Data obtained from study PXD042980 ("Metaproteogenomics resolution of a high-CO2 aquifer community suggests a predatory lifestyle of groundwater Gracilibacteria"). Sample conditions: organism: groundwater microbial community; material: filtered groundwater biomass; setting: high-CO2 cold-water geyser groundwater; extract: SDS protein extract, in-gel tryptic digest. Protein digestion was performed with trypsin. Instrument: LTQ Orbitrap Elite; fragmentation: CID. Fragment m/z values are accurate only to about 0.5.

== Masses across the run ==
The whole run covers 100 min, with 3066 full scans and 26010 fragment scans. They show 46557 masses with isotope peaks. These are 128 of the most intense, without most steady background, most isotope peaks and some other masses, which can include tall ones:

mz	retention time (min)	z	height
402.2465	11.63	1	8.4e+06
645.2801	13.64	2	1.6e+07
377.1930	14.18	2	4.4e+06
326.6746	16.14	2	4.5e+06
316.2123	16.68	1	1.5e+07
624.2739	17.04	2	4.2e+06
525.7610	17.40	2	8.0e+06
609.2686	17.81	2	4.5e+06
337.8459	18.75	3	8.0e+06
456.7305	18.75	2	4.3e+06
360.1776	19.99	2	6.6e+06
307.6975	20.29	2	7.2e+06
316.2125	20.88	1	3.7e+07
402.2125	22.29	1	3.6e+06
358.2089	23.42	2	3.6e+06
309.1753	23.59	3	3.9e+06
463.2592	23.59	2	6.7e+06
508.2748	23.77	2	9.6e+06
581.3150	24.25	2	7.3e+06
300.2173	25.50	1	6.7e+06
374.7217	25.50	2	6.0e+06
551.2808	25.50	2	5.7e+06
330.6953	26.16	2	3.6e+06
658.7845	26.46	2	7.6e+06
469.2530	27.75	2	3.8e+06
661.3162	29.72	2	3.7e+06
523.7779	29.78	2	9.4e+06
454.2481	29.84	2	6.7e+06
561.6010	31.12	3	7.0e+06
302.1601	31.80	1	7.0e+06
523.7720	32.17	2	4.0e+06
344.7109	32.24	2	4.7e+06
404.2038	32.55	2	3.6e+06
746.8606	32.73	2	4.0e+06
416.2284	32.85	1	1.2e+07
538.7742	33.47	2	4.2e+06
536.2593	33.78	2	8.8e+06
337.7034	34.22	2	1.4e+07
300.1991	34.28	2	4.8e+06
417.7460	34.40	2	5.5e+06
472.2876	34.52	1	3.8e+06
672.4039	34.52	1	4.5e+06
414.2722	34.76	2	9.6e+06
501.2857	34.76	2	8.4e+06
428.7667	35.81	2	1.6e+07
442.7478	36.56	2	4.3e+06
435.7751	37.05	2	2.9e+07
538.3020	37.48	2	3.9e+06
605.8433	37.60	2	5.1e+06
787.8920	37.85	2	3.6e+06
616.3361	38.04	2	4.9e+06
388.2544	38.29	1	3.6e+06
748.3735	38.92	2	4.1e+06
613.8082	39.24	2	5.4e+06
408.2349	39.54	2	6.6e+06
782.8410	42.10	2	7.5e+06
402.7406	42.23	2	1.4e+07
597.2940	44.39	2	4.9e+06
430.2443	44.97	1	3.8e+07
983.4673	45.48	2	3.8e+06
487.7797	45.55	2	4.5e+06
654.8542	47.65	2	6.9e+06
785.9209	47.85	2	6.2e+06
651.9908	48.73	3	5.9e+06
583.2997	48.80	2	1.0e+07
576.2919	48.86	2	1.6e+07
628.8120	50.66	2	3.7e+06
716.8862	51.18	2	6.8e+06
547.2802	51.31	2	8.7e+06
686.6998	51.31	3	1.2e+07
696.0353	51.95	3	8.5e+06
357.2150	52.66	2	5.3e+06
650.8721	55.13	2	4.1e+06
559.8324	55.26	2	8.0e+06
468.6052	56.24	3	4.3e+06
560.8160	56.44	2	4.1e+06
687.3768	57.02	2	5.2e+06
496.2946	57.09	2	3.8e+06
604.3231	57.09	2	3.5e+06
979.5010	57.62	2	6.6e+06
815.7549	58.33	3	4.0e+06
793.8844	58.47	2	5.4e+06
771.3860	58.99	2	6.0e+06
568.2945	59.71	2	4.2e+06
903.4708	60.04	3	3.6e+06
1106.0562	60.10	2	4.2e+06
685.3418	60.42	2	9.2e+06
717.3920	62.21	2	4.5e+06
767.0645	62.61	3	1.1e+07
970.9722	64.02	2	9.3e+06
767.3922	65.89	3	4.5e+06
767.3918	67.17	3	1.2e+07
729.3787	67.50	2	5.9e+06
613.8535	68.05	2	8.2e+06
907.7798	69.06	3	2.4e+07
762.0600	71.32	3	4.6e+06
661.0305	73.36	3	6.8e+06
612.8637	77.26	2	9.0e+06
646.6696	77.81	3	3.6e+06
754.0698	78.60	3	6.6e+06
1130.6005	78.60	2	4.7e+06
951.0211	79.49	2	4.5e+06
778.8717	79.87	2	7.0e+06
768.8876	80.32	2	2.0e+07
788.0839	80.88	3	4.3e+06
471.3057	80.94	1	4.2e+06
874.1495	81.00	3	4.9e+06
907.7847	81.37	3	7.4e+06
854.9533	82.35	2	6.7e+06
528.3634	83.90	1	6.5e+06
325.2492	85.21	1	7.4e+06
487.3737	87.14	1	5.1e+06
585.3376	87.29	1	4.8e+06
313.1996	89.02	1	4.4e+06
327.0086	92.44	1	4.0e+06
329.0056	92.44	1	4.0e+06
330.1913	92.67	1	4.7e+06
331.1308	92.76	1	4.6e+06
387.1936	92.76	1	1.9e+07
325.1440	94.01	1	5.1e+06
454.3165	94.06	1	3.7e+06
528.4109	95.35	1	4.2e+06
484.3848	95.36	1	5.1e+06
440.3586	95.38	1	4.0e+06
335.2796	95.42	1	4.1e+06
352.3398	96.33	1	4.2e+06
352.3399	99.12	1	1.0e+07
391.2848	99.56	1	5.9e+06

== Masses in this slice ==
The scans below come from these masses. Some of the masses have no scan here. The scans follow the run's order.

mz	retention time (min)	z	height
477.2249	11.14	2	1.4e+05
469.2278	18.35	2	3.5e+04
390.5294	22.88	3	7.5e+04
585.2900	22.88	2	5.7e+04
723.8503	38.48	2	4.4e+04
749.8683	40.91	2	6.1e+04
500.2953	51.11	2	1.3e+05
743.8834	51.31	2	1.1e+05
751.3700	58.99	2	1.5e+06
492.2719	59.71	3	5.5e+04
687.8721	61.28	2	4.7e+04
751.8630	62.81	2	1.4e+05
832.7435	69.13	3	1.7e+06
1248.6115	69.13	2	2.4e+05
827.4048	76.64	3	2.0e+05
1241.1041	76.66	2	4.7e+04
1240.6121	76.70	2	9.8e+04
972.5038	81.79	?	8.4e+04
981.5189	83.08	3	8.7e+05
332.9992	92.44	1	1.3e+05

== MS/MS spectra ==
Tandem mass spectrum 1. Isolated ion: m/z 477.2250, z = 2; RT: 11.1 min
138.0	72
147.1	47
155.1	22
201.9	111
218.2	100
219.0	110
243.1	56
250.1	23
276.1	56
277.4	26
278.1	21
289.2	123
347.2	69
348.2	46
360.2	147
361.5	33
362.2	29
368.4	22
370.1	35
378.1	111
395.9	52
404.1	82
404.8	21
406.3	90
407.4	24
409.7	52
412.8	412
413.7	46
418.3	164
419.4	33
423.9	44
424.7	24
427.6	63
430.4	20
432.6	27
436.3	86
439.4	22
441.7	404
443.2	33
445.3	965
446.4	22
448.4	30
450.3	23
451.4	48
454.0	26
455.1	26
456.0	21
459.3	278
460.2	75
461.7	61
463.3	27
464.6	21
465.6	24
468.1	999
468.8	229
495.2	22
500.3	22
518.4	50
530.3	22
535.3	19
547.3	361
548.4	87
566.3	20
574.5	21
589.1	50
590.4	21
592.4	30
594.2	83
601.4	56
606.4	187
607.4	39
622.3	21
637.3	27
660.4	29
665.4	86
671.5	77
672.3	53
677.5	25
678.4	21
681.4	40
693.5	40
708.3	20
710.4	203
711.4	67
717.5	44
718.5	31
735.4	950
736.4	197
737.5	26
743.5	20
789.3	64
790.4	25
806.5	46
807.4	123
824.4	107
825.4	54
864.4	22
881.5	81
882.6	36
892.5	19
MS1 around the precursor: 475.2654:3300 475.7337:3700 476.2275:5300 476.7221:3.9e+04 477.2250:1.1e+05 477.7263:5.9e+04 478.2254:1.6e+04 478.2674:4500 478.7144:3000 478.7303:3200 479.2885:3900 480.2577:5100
Hits:
1) AM[+15.9949]EM[+15.9949]VAAAK	0.99
Assignments:
- y1, 147.1
- y2, 218.2
- b2, 219.0
- y3, 289.2
- y4, 360.2
- y8^2, 441.7
- y5, 459.3
- y5 isotope, 460.2
- parent-H2O^2, 468.1
- b4, 495.2
- b5, 594.2
- y6, 606.4
- y6 isotope, 607.4
- b6, 665.4
- y7, 735.4
- b8-H2O, 789.3
- b8-H2O isotope, 790.4
- b8, 807.4
- y8-H2O, 864.4

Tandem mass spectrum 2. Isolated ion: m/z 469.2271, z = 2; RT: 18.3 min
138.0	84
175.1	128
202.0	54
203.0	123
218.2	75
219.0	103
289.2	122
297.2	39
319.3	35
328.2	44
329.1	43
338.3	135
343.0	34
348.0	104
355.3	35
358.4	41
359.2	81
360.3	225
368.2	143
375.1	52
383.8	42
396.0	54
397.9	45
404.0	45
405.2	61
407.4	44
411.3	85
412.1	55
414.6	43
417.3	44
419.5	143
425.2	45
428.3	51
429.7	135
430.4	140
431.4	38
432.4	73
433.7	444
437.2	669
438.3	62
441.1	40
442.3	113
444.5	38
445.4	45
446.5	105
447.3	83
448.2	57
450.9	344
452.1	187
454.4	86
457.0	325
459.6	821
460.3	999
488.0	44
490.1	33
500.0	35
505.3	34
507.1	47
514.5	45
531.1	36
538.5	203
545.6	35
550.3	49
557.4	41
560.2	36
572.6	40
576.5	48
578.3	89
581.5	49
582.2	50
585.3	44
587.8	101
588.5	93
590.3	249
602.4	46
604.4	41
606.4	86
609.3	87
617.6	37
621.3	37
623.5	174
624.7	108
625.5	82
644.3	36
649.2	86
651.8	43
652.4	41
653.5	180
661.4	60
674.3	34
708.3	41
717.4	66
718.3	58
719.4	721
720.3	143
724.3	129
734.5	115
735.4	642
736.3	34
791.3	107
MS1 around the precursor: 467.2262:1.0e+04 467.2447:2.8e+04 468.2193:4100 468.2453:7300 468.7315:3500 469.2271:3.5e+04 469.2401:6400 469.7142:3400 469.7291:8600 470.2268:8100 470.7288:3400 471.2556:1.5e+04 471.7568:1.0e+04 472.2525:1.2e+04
Compared with scan 1, this peptide measures about 16.00 Da lighter. The peaks in common include scan 1's y2, y3, y4, y6 and y7. Moved by the same mass, divided by the ion's charge: scan 1's b2 to 203.0, b5 to 578.3, b6 to 649.2, b8 to 791.3, y8^2 to 433.7.
Hits:
1) AMEM[+15.9949]VAAAK	0.80
2) AM[+15.9949]EMVAAAK	0.15
Assignments under the best match:
- a2, 175.1
- b2, 203.0
- y2, 218.2
- y3, 289.2
- y4, 360.3
- y7^2, 368.2
- y8^2, 433.7
- y5-NH3, 442.3
- parent-H2O^2, 460.3
- b5-H2O, 560.2
- b5, 578.3
- y6, 606.4
- b6, 649.2
- y7-H2O, 717.4
- y7, 735.4
- y7 isotope, 736.3
- b8, 791.3

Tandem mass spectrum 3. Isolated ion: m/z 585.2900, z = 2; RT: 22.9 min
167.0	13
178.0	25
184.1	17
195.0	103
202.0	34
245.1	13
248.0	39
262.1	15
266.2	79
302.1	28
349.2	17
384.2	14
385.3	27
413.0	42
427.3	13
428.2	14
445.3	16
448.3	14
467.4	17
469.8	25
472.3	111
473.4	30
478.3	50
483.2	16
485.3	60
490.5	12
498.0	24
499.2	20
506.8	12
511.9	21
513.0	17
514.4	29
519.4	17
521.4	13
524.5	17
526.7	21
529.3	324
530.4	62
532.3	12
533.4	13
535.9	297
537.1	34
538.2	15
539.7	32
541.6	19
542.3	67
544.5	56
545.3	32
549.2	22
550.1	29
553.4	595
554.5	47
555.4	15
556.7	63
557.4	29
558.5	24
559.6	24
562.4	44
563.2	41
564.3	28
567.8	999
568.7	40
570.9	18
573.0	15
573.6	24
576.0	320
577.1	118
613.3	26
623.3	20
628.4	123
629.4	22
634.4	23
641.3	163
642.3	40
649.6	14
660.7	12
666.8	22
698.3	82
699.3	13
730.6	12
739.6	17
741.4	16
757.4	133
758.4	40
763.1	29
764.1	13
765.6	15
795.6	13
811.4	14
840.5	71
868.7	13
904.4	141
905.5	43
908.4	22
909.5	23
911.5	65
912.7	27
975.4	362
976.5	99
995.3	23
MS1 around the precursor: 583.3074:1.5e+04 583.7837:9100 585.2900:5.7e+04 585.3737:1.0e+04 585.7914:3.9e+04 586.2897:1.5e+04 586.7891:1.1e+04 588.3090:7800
Hits:
1) GHAM[+15.9949]EVGPLSR	0.99
Assignments:
- b2, 195.0
- b3-H2O, 248.0
- b3, 266.2
- a4, 385.3
- y4, 472.3
- y4 isotope, 473.4
- y5, 529.3
- y5 isotope, 530.4
- b5, 542.3
- parent-H2O^2, 576.0
- a6, 613.3
- y6, 628.4
- y6 isotope, 629.4
- b6, 641.3
- b6 isotope, 642.3
- b7, 698.3
- b7 isotope, 699.3
- y7, 757.4
- y7 isotope, 758.4
- y8, 904.4
- y8 isotope, 905.5
- b9, 908.4
- y9, 975.4
- y9 isotope, 976.5

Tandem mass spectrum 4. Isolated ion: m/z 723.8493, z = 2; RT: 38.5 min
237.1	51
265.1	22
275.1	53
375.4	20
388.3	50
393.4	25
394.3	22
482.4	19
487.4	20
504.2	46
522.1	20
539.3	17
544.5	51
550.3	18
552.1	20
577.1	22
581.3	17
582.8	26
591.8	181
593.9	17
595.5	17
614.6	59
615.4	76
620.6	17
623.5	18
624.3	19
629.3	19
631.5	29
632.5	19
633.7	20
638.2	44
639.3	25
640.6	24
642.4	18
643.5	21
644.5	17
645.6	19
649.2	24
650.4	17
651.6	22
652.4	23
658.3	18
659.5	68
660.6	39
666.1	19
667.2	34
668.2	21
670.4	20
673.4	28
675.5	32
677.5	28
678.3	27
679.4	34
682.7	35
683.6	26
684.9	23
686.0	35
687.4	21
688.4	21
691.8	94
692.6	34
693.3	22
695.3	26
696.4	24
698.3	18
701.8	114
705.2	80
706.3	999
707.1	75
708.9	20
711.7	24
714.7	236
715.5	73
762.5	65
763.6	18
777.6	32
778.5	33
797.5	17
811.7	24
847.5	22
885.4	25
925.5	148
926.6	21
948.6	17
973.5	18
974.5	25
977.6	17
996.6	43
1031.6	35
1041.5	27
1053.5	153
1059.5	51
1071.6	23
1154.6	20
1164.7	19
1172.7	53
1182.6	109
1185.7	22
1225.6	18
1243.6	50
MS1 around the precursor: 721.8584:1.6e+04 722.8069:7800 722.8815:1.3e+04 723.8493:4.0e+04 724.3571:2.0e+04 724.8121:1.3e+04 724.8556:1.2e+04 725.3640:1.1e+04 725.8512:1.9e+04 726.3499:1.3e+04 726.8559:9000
Hits:
1) TYEGAYM[+15.9949]AGVIAGK	0.99
Assignments:
- a2, 237.1
- b2, 265.1
- y4, 388.3
- y5, 487.4
- b5-H2O, 504.2
- y6, 544.5
- y12^2, 591.8
- y7, 615.4
- b6-H2O, 667.2
- parent-H2O^2, 714.7
- y8, 762.5
- y8 isotope, 763.6
- b8-H2O, 885.4
- y9, 925.5
- y9 isotope, 926.6
- y10, 996.6
- b10-H2O, 1041.5
- y11, 1053.5
- b10, 1059.5
- b11-H2O, 1154.6
- b11, 1172.7
- y12, 1182.6
- b12, 1243.6

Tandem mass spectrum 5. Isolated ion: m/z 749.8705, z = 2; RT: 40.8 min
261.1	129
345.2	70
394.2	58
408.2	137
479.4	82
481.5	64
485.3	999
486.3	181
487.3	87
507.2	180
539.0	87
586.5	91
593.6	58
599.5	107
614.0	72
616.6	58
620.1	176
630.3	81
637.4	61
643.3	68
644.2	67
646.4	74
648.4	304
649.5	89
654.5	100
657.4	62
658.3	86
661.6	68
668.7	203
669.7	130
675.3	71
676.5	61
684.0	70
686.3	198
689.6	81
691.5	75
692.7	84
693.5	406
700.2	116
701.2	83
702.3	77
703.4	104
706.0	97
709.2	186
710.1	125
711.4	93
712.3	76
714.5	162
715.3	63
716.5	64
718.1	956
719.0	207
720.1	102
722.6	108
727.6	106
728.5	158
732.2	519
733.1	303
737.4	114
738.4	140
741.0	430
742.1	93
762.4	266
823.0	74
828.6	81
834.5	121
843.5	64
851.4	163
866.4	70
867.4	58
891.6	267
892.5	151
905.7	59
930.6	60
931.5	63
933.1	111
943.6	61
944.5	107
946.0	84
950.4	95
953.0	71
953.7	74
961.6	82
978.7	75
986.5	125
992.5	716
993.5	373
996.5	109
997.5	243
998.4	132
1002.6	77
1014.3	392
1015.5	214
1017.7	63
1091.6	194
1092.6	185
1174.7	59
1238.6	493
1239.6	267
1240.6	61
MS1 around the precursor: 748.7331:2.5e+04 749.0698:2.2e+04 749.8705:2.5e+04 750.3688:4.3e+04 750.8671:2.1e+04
Hits:
1) LM[+15.9949]M[+15.9949]VTENYPQLK	0.99
Assignments:
- b2, 261.1
- b3, 408.2
- y4, 485.3
- y4 isotope, 486.3
- b4, 507.2
- y10^2, 620.1
- y5-H2O, 630.3
- y5, 648.4
- y5 isotope, 649.5
- y11^2, 693.5
- b6, 737.4
- parent-H2O^2, 741.0
- y6, 762.4
- b7, 851.4
- y7, 891.6
- y7 isotope, 892.5
- y8, 992.5
- y8 isotope, 993.5
- b8, 1014.3
- b8 isotope, 1015.5
- y9, 1091.6
- y10, 1238.6
- y10 isotope, 1239.6

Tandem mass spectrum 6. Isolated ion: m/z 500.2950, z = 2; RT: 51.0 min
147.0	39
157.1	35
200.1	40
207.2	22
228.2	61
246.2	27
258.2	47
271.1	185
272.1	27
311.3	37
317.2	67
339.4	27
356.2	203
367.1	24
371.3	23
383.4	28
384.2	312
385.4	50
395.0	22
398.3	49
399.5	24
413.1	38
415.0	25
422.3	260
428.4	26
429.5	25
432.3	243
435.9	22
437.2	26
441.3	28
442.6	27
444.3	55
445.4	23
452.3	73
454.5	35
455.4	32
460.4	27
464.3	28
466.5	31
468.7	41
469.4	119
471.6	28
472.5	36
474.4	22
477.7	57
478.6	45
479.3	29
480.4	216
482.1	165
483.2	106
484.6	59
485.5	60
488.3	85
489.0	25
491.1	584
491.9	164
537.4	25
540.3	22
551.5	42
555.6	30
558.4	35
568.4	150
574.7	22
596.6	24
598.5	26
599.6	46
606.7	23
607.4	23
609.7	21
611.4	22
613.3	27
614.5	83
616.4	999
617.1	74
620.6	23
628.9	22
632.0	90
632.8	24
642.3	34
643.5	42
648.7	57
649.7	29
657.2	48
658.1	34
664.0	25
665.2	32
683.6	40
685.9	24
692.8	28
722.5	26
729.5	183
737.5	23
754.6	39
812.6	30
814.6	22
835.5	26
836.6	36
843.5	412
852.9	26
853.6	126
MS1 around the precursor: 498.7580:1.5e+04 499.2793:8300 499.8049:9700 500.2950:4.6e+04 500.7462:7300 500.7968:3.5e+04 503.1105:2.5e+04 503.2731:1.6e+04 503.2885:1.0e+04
Hits:
1) GVNILADAVK	0.95
Assignments:
- y1, 147.0
- b2, 157.1
- y2-H2O, 228.2
- y2, 246.2
- b3, 271.1
- y3, 317.2
- a4 or y7-H2O^2, 356.2
- b4, 384.2
- b4 isotope, 385.4
- y8^2, 422.3
- y4, 432.3
- b5-H2O, 479.3
- b5-NH3, 480.4
- parent-H2O^2, 491.1
- b6, 568.4
- y6, 616.4
- y7, 729.5
- y8, 843.5
- b9, 853.6

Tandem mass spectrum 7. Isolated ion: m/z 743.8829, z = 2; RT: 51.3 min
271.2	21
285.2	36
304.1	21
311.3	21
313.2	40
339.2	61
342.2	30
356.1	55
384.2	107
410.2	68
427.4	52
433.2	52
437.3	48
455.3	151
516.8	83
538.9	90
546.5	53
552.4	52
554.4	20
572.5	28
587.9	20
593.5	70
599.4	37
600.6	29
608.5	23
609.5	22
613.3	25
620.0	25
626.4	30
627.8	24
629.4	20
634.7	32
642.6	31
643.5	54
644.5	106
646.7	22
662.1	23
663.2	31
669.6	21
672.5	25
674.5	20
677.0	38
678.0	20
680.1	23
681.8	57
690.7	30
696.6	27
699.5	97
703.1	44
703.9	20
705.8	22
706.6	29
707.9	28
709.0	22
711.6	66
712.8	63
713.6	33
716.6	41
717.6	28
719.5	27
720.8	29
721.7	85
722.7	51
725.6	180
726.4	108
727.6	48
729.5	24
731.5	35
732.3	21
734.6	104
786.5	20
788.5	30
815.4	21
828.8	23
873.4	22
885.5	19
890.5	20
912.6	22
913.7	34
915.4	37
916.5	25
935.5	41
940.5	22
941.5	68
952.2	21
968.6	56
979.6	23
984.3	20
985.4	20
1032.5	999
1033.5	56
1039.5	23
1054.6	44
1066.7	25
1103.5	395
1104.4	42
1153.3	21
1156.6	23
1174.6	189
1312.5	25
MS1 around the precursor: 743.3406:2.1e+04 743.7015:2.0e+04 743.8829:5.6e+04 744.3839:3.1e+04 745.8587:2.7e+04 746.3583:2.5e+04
Hits:
1) AGALAAPM[+15.9949]EIIEER	0.99
Assignments:
- a4, 285.2
- y2, 304.1
- b4, 313.2
- b5, 384.2
- a6, 427.4
- y3, 433.2
- b6-H2O, 437.3
- b6, 455.3
- y8^2, 516.8
- y11^2, 644.5
- y13-H2O^2 or b8, 699.5
- y6, 788.5
- y7, 935.5
- b10, 941.5
- y8, 1032.5
- y8 isotope, 1033.5
- b11, 1054.6
- y9, 1103.5
- y9 isotope, 1104.4
- y10-H2O, 1156.6
- y10, 1174.6

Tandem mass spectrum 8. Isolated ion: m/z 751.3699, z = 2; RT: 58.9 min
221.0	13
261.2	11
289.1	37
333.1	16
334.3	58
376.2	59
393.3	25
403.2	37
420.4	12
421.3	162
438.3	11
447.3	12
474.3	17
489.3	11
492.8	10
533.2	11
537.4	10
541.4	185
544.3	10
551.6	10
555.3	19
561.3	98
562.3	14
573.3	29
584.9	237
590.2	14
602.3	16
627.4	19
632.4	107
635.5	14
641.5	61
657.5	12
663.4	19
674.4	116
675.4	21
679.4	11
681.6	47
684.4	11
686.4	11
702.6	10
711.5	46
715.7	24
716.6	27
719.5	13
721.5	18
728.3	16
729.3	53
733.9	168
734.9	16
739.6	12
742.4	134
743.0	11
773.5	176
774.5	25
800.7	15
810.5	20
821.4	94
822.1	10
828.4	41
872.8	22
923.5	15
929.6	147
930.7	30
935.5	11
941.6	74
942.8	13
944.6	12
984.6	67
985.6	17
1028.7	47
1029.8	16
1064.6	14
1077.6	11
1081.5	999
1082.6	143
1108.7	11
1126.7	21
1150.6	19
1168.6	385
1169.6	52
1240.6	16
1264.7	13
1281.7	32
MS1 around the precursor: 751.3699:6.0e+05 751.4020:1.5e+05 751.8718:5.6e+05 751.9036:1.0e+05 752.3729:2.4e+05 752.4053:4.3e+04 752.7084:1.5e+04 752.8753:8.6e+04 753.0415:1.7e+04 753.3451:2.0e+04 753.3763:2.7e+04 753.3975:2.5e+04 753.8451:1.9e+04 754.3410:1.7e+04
Hits:
1) GYLSPYFINNADK	0.99
Assignments:
- b3, 334.3
- a4, 393.3
- b4-H2O, 403.2
- b4, 421.3
- y9^2, 541.4
- y5, 561.3
- y5 isotope, 562.3
- y10^2, 584.9
- y11-H2O^2, 632.4
- y11^2, 641.5
- y6, 674.4
- y6 isotope, 675.4
- b6, 681.6
- parent-H2O^2, 742.4
- b7-H2O, 810.5
- y7, 821.4
- b7, 828.4
- b8, 941.6
- y8, 984.6
- y8 isotope, 985.6
- y9, 1081.5
- y9 isotope, 1082.6
- y10, 1168.6
- b10, 1169.6
- y11, 1281.7

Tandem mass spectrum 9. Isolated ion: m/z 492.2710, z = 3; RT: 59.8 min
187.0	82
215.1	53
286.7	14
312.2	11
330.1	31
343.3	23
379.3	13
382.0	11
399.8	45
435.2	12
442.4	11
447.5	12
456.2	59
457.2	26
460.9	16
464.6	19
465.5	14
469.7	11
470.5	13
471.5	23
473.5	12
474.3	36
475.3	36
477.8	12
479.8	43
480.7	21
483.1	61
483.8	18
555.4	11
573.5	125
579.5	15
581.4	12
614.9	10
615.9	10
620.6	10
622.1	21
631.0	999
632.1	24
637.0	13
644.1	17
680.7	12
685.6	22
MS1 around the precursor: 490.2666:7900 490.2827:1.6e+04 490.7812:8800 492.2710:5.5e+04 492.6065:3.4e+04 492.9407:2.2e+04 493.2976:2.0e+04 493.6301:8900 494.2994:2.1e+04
Hits:
1) DVDYALLIGSRPR	0.95
Assignments:
- a2, 187.0
- b2, 215.1
- b3, 330.1
- y6^2, 343.3
- y7^2, 399.8
- y8^2, 456.2
- b4-H2O, 475.3
- y10^2, 573.5
- y11-H2O^2, 622.1
- y11^2, 631.0
- y6, 685.6

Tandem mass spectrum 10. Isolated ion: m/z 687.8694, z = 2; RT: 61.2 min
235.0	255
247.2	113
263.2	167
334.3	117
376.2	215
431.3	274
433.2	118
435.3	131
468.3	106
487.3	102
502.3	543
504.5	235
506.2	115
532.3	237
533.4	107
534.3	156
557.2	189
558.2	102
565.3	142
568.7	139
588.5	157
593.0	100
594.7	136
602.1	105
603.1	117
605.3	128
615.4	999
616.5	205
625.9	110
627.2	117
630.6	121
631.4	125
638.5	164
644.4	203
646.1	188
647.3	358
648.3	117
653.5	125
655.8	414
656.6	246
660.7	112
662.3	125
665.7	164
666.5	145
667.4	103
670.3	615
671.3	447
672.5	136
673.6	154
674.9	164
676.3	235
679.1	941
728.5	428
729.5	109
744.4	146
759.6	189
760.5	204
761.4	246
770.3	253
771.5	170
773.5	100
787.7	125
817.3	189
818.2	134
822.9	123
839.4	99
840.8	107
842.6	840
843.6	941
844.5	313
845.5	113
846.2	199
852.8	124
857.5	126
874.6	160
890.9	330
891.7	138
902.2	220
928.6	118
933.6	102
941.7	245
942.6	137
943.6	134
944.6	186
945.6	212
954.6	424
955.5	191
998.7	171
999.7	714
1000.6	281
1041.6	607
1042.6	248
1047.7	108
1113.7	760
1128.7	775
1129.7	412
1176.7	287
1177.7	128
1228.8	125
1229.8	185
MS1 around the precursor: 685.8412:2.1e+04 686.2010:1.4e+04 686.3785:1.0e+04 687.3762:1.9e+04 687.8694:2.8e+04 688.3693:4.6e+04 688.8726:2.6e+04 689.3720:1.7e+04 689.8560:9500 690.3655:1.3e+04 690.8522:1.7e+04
Hits:
1) M[+15.9949]VEGVN[+0.9840]ILANAVK	0.98
Assignments:
- b2, 247.2
- b3, 376.2
- y4, 431.3
- b4, 433.2
- y5, 502.3
- b5, 532.3
- b5 isotope, 533.4
- y6, 615.4
- y6 isotope, 616.5
- b6, 647.3
- b6 isotope, 648.3
- parent-H2O^2, 679.1
- y7, 728.5
- y7 isotope, 729.5
- b7, 760.5
- y8, 843.6
- y8 isotope, 844.5
- b9, 944.6
- y10, 999.7
- y10 isotope, 1000.6
- y11, 1128.7
- b12, 1228.8

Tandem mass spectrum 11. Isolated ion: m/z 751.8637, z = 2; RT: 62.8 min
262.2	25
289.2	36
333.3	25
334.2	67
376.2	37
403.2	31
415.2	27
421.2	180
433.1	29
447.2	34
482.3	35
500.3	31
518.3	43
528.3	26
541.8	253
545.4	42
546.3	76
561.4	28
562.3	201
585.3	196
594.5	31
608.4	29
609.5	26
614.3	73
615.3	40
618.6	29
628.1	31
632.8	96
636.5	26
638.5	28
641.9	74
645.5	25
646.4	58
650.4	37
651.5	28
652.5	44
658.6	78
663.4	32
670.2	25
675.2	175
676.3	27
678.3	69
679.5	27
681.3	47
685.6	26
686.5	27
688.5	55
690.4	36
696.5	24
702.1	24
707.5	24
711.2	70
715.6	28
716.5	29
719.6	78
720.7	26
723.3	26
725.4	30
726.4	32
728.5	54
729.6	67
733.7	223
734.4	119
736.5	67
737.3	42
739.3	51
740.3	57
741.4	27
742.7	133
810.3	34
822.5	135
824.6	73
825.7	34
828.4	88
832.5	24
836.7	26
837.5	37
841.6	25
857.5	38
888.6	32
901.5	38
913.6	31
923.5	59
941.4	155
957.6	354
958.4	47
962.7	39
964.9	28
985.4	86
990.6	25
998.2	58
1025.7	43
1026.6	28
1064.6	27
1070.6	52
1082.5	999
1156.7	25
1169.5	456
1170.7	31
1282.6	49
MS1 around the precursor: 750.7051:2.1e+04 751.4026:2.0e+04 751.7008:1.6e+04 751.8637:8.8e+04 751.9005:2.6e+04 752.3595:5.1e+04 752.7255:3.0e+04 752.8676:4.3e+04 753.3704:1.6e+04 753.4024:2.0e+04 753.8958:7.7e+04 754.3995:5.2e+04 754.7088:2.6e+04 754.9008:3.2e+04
Relative to scan 8, the neutral mass is about 0.99 Da heavier. The peaks in common include scan 8's b3, b4, b6, b7, b8, y9^2 and y10^2.
Hits:
1) GYLSPYFIN[+0.9840]NADK	0.50
2) GYLSPYFINN[+0.9840]ADK	0.45
Assignments under the best match:
- y2, 262.2
- y3, 333.3
- b3, 334.2
- b4-H2O, 403.2
- b4, 421.2
- y4, 447.2
- b5-H2O, 500.3
- b5, 518.3
- y9^2, 541.8
- y5, 562.3
- y10^2, 585.3
- y11-H2O^2, 632.8
- y6, 675.2
- y6 isotope, 676.3
- b6, 681.3
- parent-H2O^2, 742.7
- b7-H2O, 810.3
- y7, 822.5
- b7, 828.4
- b8-H2O, 923.5
- b8, 941.4
- y8, 985.4
- y9-H2O, 1064.6
- y9, 1082.5
- y10, 1169.5
- y11, 1282.6

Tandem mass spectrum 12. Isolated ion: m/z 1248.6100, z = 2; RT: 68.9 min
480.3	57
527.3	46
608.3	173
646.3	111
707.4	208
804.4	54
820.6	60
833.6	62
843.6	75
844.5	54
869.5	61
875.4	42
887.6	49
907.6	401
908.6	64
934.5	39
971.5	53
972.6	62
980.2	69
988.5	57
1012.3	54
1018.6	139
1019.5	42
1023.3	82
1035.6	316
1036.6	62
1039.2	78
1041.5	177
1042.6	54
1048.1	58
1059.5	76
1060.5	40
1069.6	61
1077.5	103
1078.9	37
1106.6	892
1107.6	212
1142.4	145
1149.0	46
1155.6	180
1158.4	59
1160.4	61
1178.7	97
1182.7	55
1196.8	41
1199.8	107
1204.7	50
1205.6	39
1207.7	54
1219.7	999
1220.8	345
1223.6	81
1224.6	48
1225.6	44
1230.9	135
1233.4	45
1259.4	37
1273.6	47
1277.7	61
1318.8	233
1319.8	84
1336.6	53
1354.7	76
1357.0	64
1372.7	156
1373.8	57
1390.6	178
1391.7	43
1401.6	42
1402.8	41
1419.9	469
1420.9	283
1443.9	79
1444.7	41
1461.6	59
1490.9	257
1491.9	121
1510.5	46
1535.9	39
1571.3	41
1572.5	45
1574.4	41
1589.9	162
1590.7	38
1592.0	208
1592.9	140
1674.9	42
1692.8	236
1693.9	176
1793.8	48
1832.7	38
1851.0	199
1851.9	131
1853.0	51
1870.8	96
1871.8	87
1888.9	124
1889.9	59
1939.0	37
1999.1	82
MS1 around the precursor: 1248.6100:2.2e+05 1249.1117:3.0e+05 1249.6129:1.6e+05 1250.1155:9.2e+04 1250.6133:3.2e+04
Hits:
1) TSDVAGDGTTTATVLAQSIVQEGM[+15.9949]K	0.99
Assignments:
- y4, 480.3
- y5, 608.3
- b7, 646.3
- y6, 707.4
- b9, 804.4
- y7, 820.6
- b10-H2O, 887.6
- y8, 907.6
- y8 isotope, 908.6
- b11-H2O, 988.5
- y9-NH3, 1018.6
- y9-NH3 isotope, 1019.5
- y9, 1035.6
- y9 isotope, 1036.6
- b12-H2O, 1059.5
- b12-H2O isotope, 1060.5
- b12, 1077.5
- y10, 1106.6
- y10 isotope, 1107.6
- b13, 1178.7
- y11, 1219.7
- y11 isotope, 1220.8
- b14, 1277.7
- y12, 1318.8
- y12 isotope, 1319.8
- b15-H2O, 1372.7
- b15-H2O isotope, 1373.8
- y13-NH3, 1402.8
- y13, 1419.9
- y13 isotope, 1420.9
- b16-H2O, 1443.9
- b16-H2O isotope, 1444.7
- y14, 1490.9
- y14 isotope, 1491.9
- b17, 1589.9
- b17 isotope, 1590.7
- y15, 1592.0
- y15 isotope, 1592.9
- y16-H2O, 1674.9
- y18, 1851.0
- y18 isotope, 1851.9
- b20, 1888.9
- b20 isotope, 1889.9
- b21-H2O, 1999.1

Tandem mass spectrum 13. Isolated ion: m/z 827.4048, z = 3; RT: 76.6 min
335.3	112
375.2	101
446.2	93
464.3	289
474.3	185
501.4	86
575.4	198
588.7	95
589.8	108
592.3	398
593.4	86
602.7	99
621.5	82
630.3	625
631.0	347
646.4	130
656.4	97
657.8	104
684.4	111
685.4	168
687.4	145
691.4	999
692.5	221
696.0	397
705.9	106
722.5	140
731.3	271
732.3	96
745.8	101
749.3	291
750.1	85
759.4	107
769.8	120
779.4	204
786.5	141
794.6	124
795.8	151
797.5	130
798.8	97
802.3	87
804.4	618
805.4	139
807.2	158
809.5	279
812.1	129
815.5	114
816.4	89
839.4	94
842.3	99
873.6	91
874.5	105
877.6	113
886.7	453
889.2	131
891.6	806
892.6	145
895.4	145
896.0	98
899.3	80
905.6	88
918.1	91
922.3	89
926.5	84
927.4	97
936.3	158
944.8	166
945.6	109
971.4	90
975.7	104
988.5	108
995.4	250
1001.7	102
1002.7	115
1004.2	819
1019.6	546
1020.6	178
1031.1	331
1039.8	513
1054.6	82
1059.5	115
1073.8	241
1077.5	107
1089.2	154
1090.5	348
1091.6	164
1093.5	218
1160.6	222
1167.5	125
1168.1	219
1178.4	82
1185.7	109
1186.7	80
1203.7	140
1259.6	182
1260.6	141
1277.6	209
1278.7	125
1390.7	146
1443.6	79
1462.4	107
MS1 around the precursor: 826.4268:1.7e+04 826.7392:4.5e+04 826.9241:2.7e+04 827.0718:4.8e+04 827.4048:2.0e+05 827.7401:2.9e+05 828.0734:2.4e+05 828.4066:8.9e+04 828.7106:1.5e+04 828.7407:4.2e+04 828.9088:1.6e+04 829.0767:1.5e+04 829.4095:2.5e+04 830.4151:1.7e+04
Compared with scan 12, the neutral mass is about 16.01 Da lighter. Shared peaks include scan 12's b12 and b14. Moved by the same mass: scan 12's y4 to 464.3, y5 to 592.3, y6 to 691.4, y7 to 804.4, y8 to 891.6.
Hits:
1) TSDVAGDGTTTATVLAQSIVQEGMK	0.90
Assignments:
- y3, 335.3
- a4, 375.2
- y4, 464.3
- b5, 474.3
- b13^2, 589.8
- y5, 592.3
- y5 isotope, 593.4
- b14-H2O^2, 630.3
- y6, 691.4
- y6 isotope, 692.5
- b15^2, 696.0
- b16^2, 731.3
- y7, 804.4
- y7 isotope, 805.4
- y8-NH3, 874.5
- b19-H2O^2, 886.7
- y8, 891.6
- y8 isotope, 892.6
- y18^2, 918.1
- y19^2, 975.7
- y20^2, 1004.2
- y9, 1019.6
- y9 isotope, 1020.6
- y21^2, 1039.8
- b22^2, 1073.8
- b12, 1077.5
- y22^2, 1089.2
- y10, 1090.5
- y10 isotope, 1091.6
- b13-H2O, 1160.6
- y11-H2O, 1185.7
- y11, 1203.7
- b14-H2O, 1259.6
- b14-H2O isotope, 1260.6
- b14, 1277.6
- b14 isotope, 1278.7
- b15, 1390.7
- b16-H2O, 1443.6

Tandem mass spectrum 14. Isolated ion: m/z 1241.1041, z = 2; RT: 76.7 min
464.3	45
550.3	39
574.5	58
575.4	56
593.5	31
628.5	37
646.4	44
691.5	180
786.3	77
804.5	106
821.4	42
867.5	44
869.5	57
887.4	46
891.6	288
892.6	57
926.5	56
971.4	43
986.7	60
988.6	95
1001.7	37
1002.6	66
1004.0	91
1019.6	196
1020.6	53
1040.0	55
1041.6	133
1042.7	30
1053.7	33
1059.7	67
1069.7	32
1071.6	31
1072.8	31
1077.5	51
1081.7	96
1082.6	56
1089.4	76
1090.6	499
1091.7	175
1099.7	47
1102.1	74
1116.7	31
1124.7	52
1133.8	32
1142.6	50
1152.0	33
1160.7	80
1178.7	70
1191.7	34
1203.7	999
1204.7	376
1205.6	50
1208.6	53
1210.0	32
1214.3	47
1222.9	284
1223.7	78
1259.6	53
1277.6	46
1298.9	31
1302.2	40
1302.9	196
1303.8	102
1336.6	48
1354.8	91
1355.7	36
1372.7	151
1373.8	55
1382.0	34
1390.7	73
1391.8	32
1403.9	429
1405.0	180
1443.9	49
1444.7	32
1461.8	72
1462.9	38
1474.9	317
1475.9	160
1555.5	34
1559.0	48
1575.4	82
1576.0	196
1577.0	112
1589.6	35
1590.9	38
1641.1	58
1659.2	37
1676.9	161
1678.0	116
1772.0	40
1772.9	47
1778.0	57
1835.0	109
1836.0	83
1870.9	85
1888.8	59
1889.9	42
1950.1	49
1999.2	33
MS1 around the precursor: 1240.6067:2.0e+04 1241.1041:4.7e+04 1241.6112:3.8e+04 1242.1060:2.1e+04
Hits:
1) TSDVAGDGTTTATVLAQSIVQEGMK as its M+1 isotope	0.90
Assignments:
- y4, 464.3
- b7-H2O, 628.5
- b7, 646.4
- y6, 691.5
- b9-H2O, 786.3
- y7 or b9, 804.5
- b10-H2O, 887.4
- y8, 891.6
- y8 isotope, 892.6
- b11-H2O, 988.6
- y9-NH3, 1002.6
- y20^2, 1004.0
- y9, 1019.6
- y9 isotope, 1020.6
- b12, 1077.5
- y10, 1090.6
- y10 isotope, 1091.7
- b13-H2O, 1160.7
- b13, 1178.7
- y11, 1203.7
- y11 isotope, 1204.7
- b14-H2O, 1259.6
- b14, 1277.6
- y12, 1302.9
- y12 isotope, 1303.8
- b15-H2O, 1372.7
- b15-H2O isotope, 1373.8
- b15, 1390.7
- b15 isotope, 1391.8
- y13, 1403.9
- y13 isotope, 1405.0
- b16-H2O, 1443.9
- b16-H2O isotope, 1444.7
- b16, 1461.8
- b16 isotope, 1462.9
- y14, 1474.9
- y14 isotope, 1475.9
- y15-NH3, 1559.0
- y15, 1576.0
- y15 isotope, 1577.0
- y16 or b18, 1676.9
- b19-H2O, 1772.0
- y17, 1778.0
- y18, 1835.0
- y18 isotope, 1836.0
- y19, 1950.1
- b21-H2O, 1999.2

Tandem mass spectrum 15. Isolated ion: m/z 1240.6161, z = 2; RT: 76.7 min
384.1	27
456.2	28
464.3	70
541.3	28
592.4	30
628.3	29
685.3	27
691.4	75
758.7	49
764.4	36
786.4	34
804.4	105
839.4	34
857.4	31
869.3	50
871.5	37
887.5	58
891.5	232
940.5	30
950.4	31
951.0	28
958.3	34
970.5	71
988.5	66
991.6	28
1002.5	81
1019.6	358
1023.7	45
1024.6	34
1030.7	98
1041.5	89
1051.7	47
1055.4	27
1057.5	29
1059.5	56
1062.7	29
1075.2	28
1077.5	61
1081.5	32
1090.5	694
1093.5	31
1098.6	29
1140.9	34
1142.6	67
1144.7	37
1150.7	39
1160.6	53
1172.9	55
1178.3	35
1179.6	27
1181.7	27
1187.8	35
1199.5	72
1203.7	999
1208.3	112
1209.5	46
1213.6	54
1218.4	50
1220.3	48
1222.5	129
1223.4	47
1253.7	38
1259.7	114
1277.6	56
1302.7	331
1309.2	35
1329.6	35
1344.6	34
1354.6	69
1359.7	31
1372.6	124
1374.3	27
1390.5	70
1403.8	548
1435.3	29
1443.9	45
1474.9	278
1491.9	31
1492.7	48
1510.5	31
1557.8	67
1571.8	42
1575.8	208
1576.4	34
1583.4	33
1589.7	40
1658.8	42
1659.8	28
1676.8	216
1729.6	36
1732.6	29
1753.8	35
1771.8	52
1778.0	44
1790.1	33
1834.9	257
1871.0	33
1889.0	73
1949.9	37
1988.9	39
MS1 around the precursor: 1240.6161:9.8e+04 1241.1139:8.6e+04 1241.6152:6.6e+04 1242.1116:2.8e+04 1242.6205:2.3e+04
The same neutral mass as scan 13, in a different charge state and at about the same time. Shared peaks include scan 13's b14, y4, y5, y6, y8, y9, y10 and y11.
Hits:
1) TSDVAGDGTTTATVLAQSIVQEGMK	0.99
Assignments:
- b5-H2O, 456.2
- y4, 464.3
- y5, 592.4
- b7-H2O, 628.3
- b8-H2O, 685.3
- y6, 691.4
- y7 or b9, 804.4
- b10-H2O, 887.5
- y8, 891.5
- b11-H2O, 988.5
- y9-NH3, 1002.5
- y9, 1019.6
- y21-H2O^2, 1030.7
- b12-H2O, 1059.5
- b12, 1077.5
- y10, 1090.5
- b13-H2O, 1160.6
- y11, 1203.7
- b14-H2O, 1259.7
- b14, 1277.6
- y12, 1302.7
- b15-H2O, 1372.6
- y13, 1403.8
- y14, 1474.9
- y15-H2O, 1557.8
- b17-H2O, 1571.8
- y15, 1575.8
- b17, 1589.7
- b18 or y16, 1676.8
- b19-H2O, 1771.8
- y17, 1778.0
- b19, 1790.1
- y18, 1834.9
- b20-H2O, 1871.0
- b20, 1889.0
- y19, 1949.9

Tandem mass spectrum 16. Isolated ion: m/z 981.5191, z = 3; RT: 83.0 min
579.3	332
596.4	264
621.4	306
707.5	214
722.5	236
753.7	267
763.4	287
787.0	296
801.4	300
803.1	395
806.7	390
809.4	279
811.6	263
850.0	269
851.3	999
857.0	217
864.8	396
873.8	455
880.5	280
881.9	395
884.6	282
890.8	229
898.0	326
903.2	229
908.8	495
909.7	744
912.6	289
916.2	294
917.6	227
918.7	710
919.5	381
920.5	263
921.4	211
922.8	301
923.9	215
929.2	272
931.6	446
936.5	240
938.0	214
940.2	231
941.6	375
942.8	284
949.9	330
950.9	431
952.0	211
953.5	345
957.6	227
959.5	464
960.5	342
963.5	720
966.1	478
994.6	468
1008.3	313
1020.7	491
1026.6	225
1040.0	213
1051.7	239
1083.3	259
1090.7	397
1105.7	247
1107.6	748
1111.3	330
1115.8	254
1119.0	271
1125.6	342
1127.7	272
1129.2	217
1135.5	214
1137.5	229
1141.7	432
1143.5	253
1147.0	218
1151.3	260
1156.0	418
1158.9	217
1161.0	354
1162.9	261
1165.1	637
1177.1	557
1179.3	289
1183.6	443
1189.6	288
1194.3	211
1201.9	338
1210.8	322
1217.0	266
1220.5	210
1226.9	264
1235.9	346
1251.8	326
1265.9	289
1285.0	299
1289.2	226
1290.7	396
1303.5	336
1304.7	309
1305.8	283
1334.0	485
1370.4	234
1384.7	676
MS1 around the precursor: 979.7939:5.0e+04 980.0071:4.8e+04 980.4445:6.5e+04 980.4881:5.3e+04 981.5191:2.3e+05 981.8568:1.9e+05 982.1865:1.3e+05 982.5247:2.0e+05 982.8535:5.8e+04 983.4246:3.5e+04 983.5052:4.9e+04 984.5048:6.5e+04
Hits:
1) IEQSYAPVAMGIVELTLSNKHEEAIAK as its M+1 isotope	0.35
Assignments:
- b5, 621.4
- b15^2, 801.4
- y16^2, 898.0
- b17^2 or b25^3, 908.8
- b9, 959.5
- b9 isotope, 960.5
- y21^2, 1125.6
- b21^2, 1141.7

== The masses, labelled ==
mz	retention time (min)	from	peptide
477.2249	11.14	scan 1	AM[+15.9949]EM[+15.9949]VAAAK
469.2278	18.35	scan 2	AMEM[+15.9949]VAAAK (site uncertain)
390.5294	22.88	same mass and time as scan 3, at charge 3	GHAM[+15.9949]EVGPLSR
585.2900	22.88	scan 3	GHAM[+15.9949]EVGPLSR
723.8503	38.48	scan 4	TYEGAYM[+15.9949]AGVIAGK
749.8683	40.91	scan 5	LM[+15.9949]M[+15.9949]VTENYPQLK
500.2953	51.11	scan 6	GVNILADAVK
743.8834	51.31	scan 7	AGALAAPM[+15.9949]EIIEER
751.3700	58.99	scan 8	GYLSPYFINNADK
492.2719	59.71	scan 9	DVDYALLIGSRPR
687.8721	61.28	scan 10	M[+15.9949]VEGVN[+0.9840]ILANAVK
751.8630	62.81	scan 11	GYLSPYFIN[+0.9840]NADK (site uncertain)
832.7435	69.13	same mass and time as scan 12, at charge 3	TSDVAGDGTTTATVLAQSIVQEGM[+15.9949]K
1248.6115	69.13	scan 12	TSDVAGDGTTTATVLAQSIVQEGM[+15.9949]K
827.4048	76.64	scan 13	TSDVAGDGTTTATVLAQSIVQEGMK
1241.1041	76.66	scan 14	TSDVAGDGTTTATVLAQSIVQEGMK as its M+1 isotope
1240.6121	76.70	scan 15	TSDVAGDGTTTATVLAQSIVQEGMK
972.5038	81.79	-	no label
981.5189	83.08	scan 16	IEQSYAPVAMGIVELTLSNKHEEAIAK as its M+1 isotope (only a guess)
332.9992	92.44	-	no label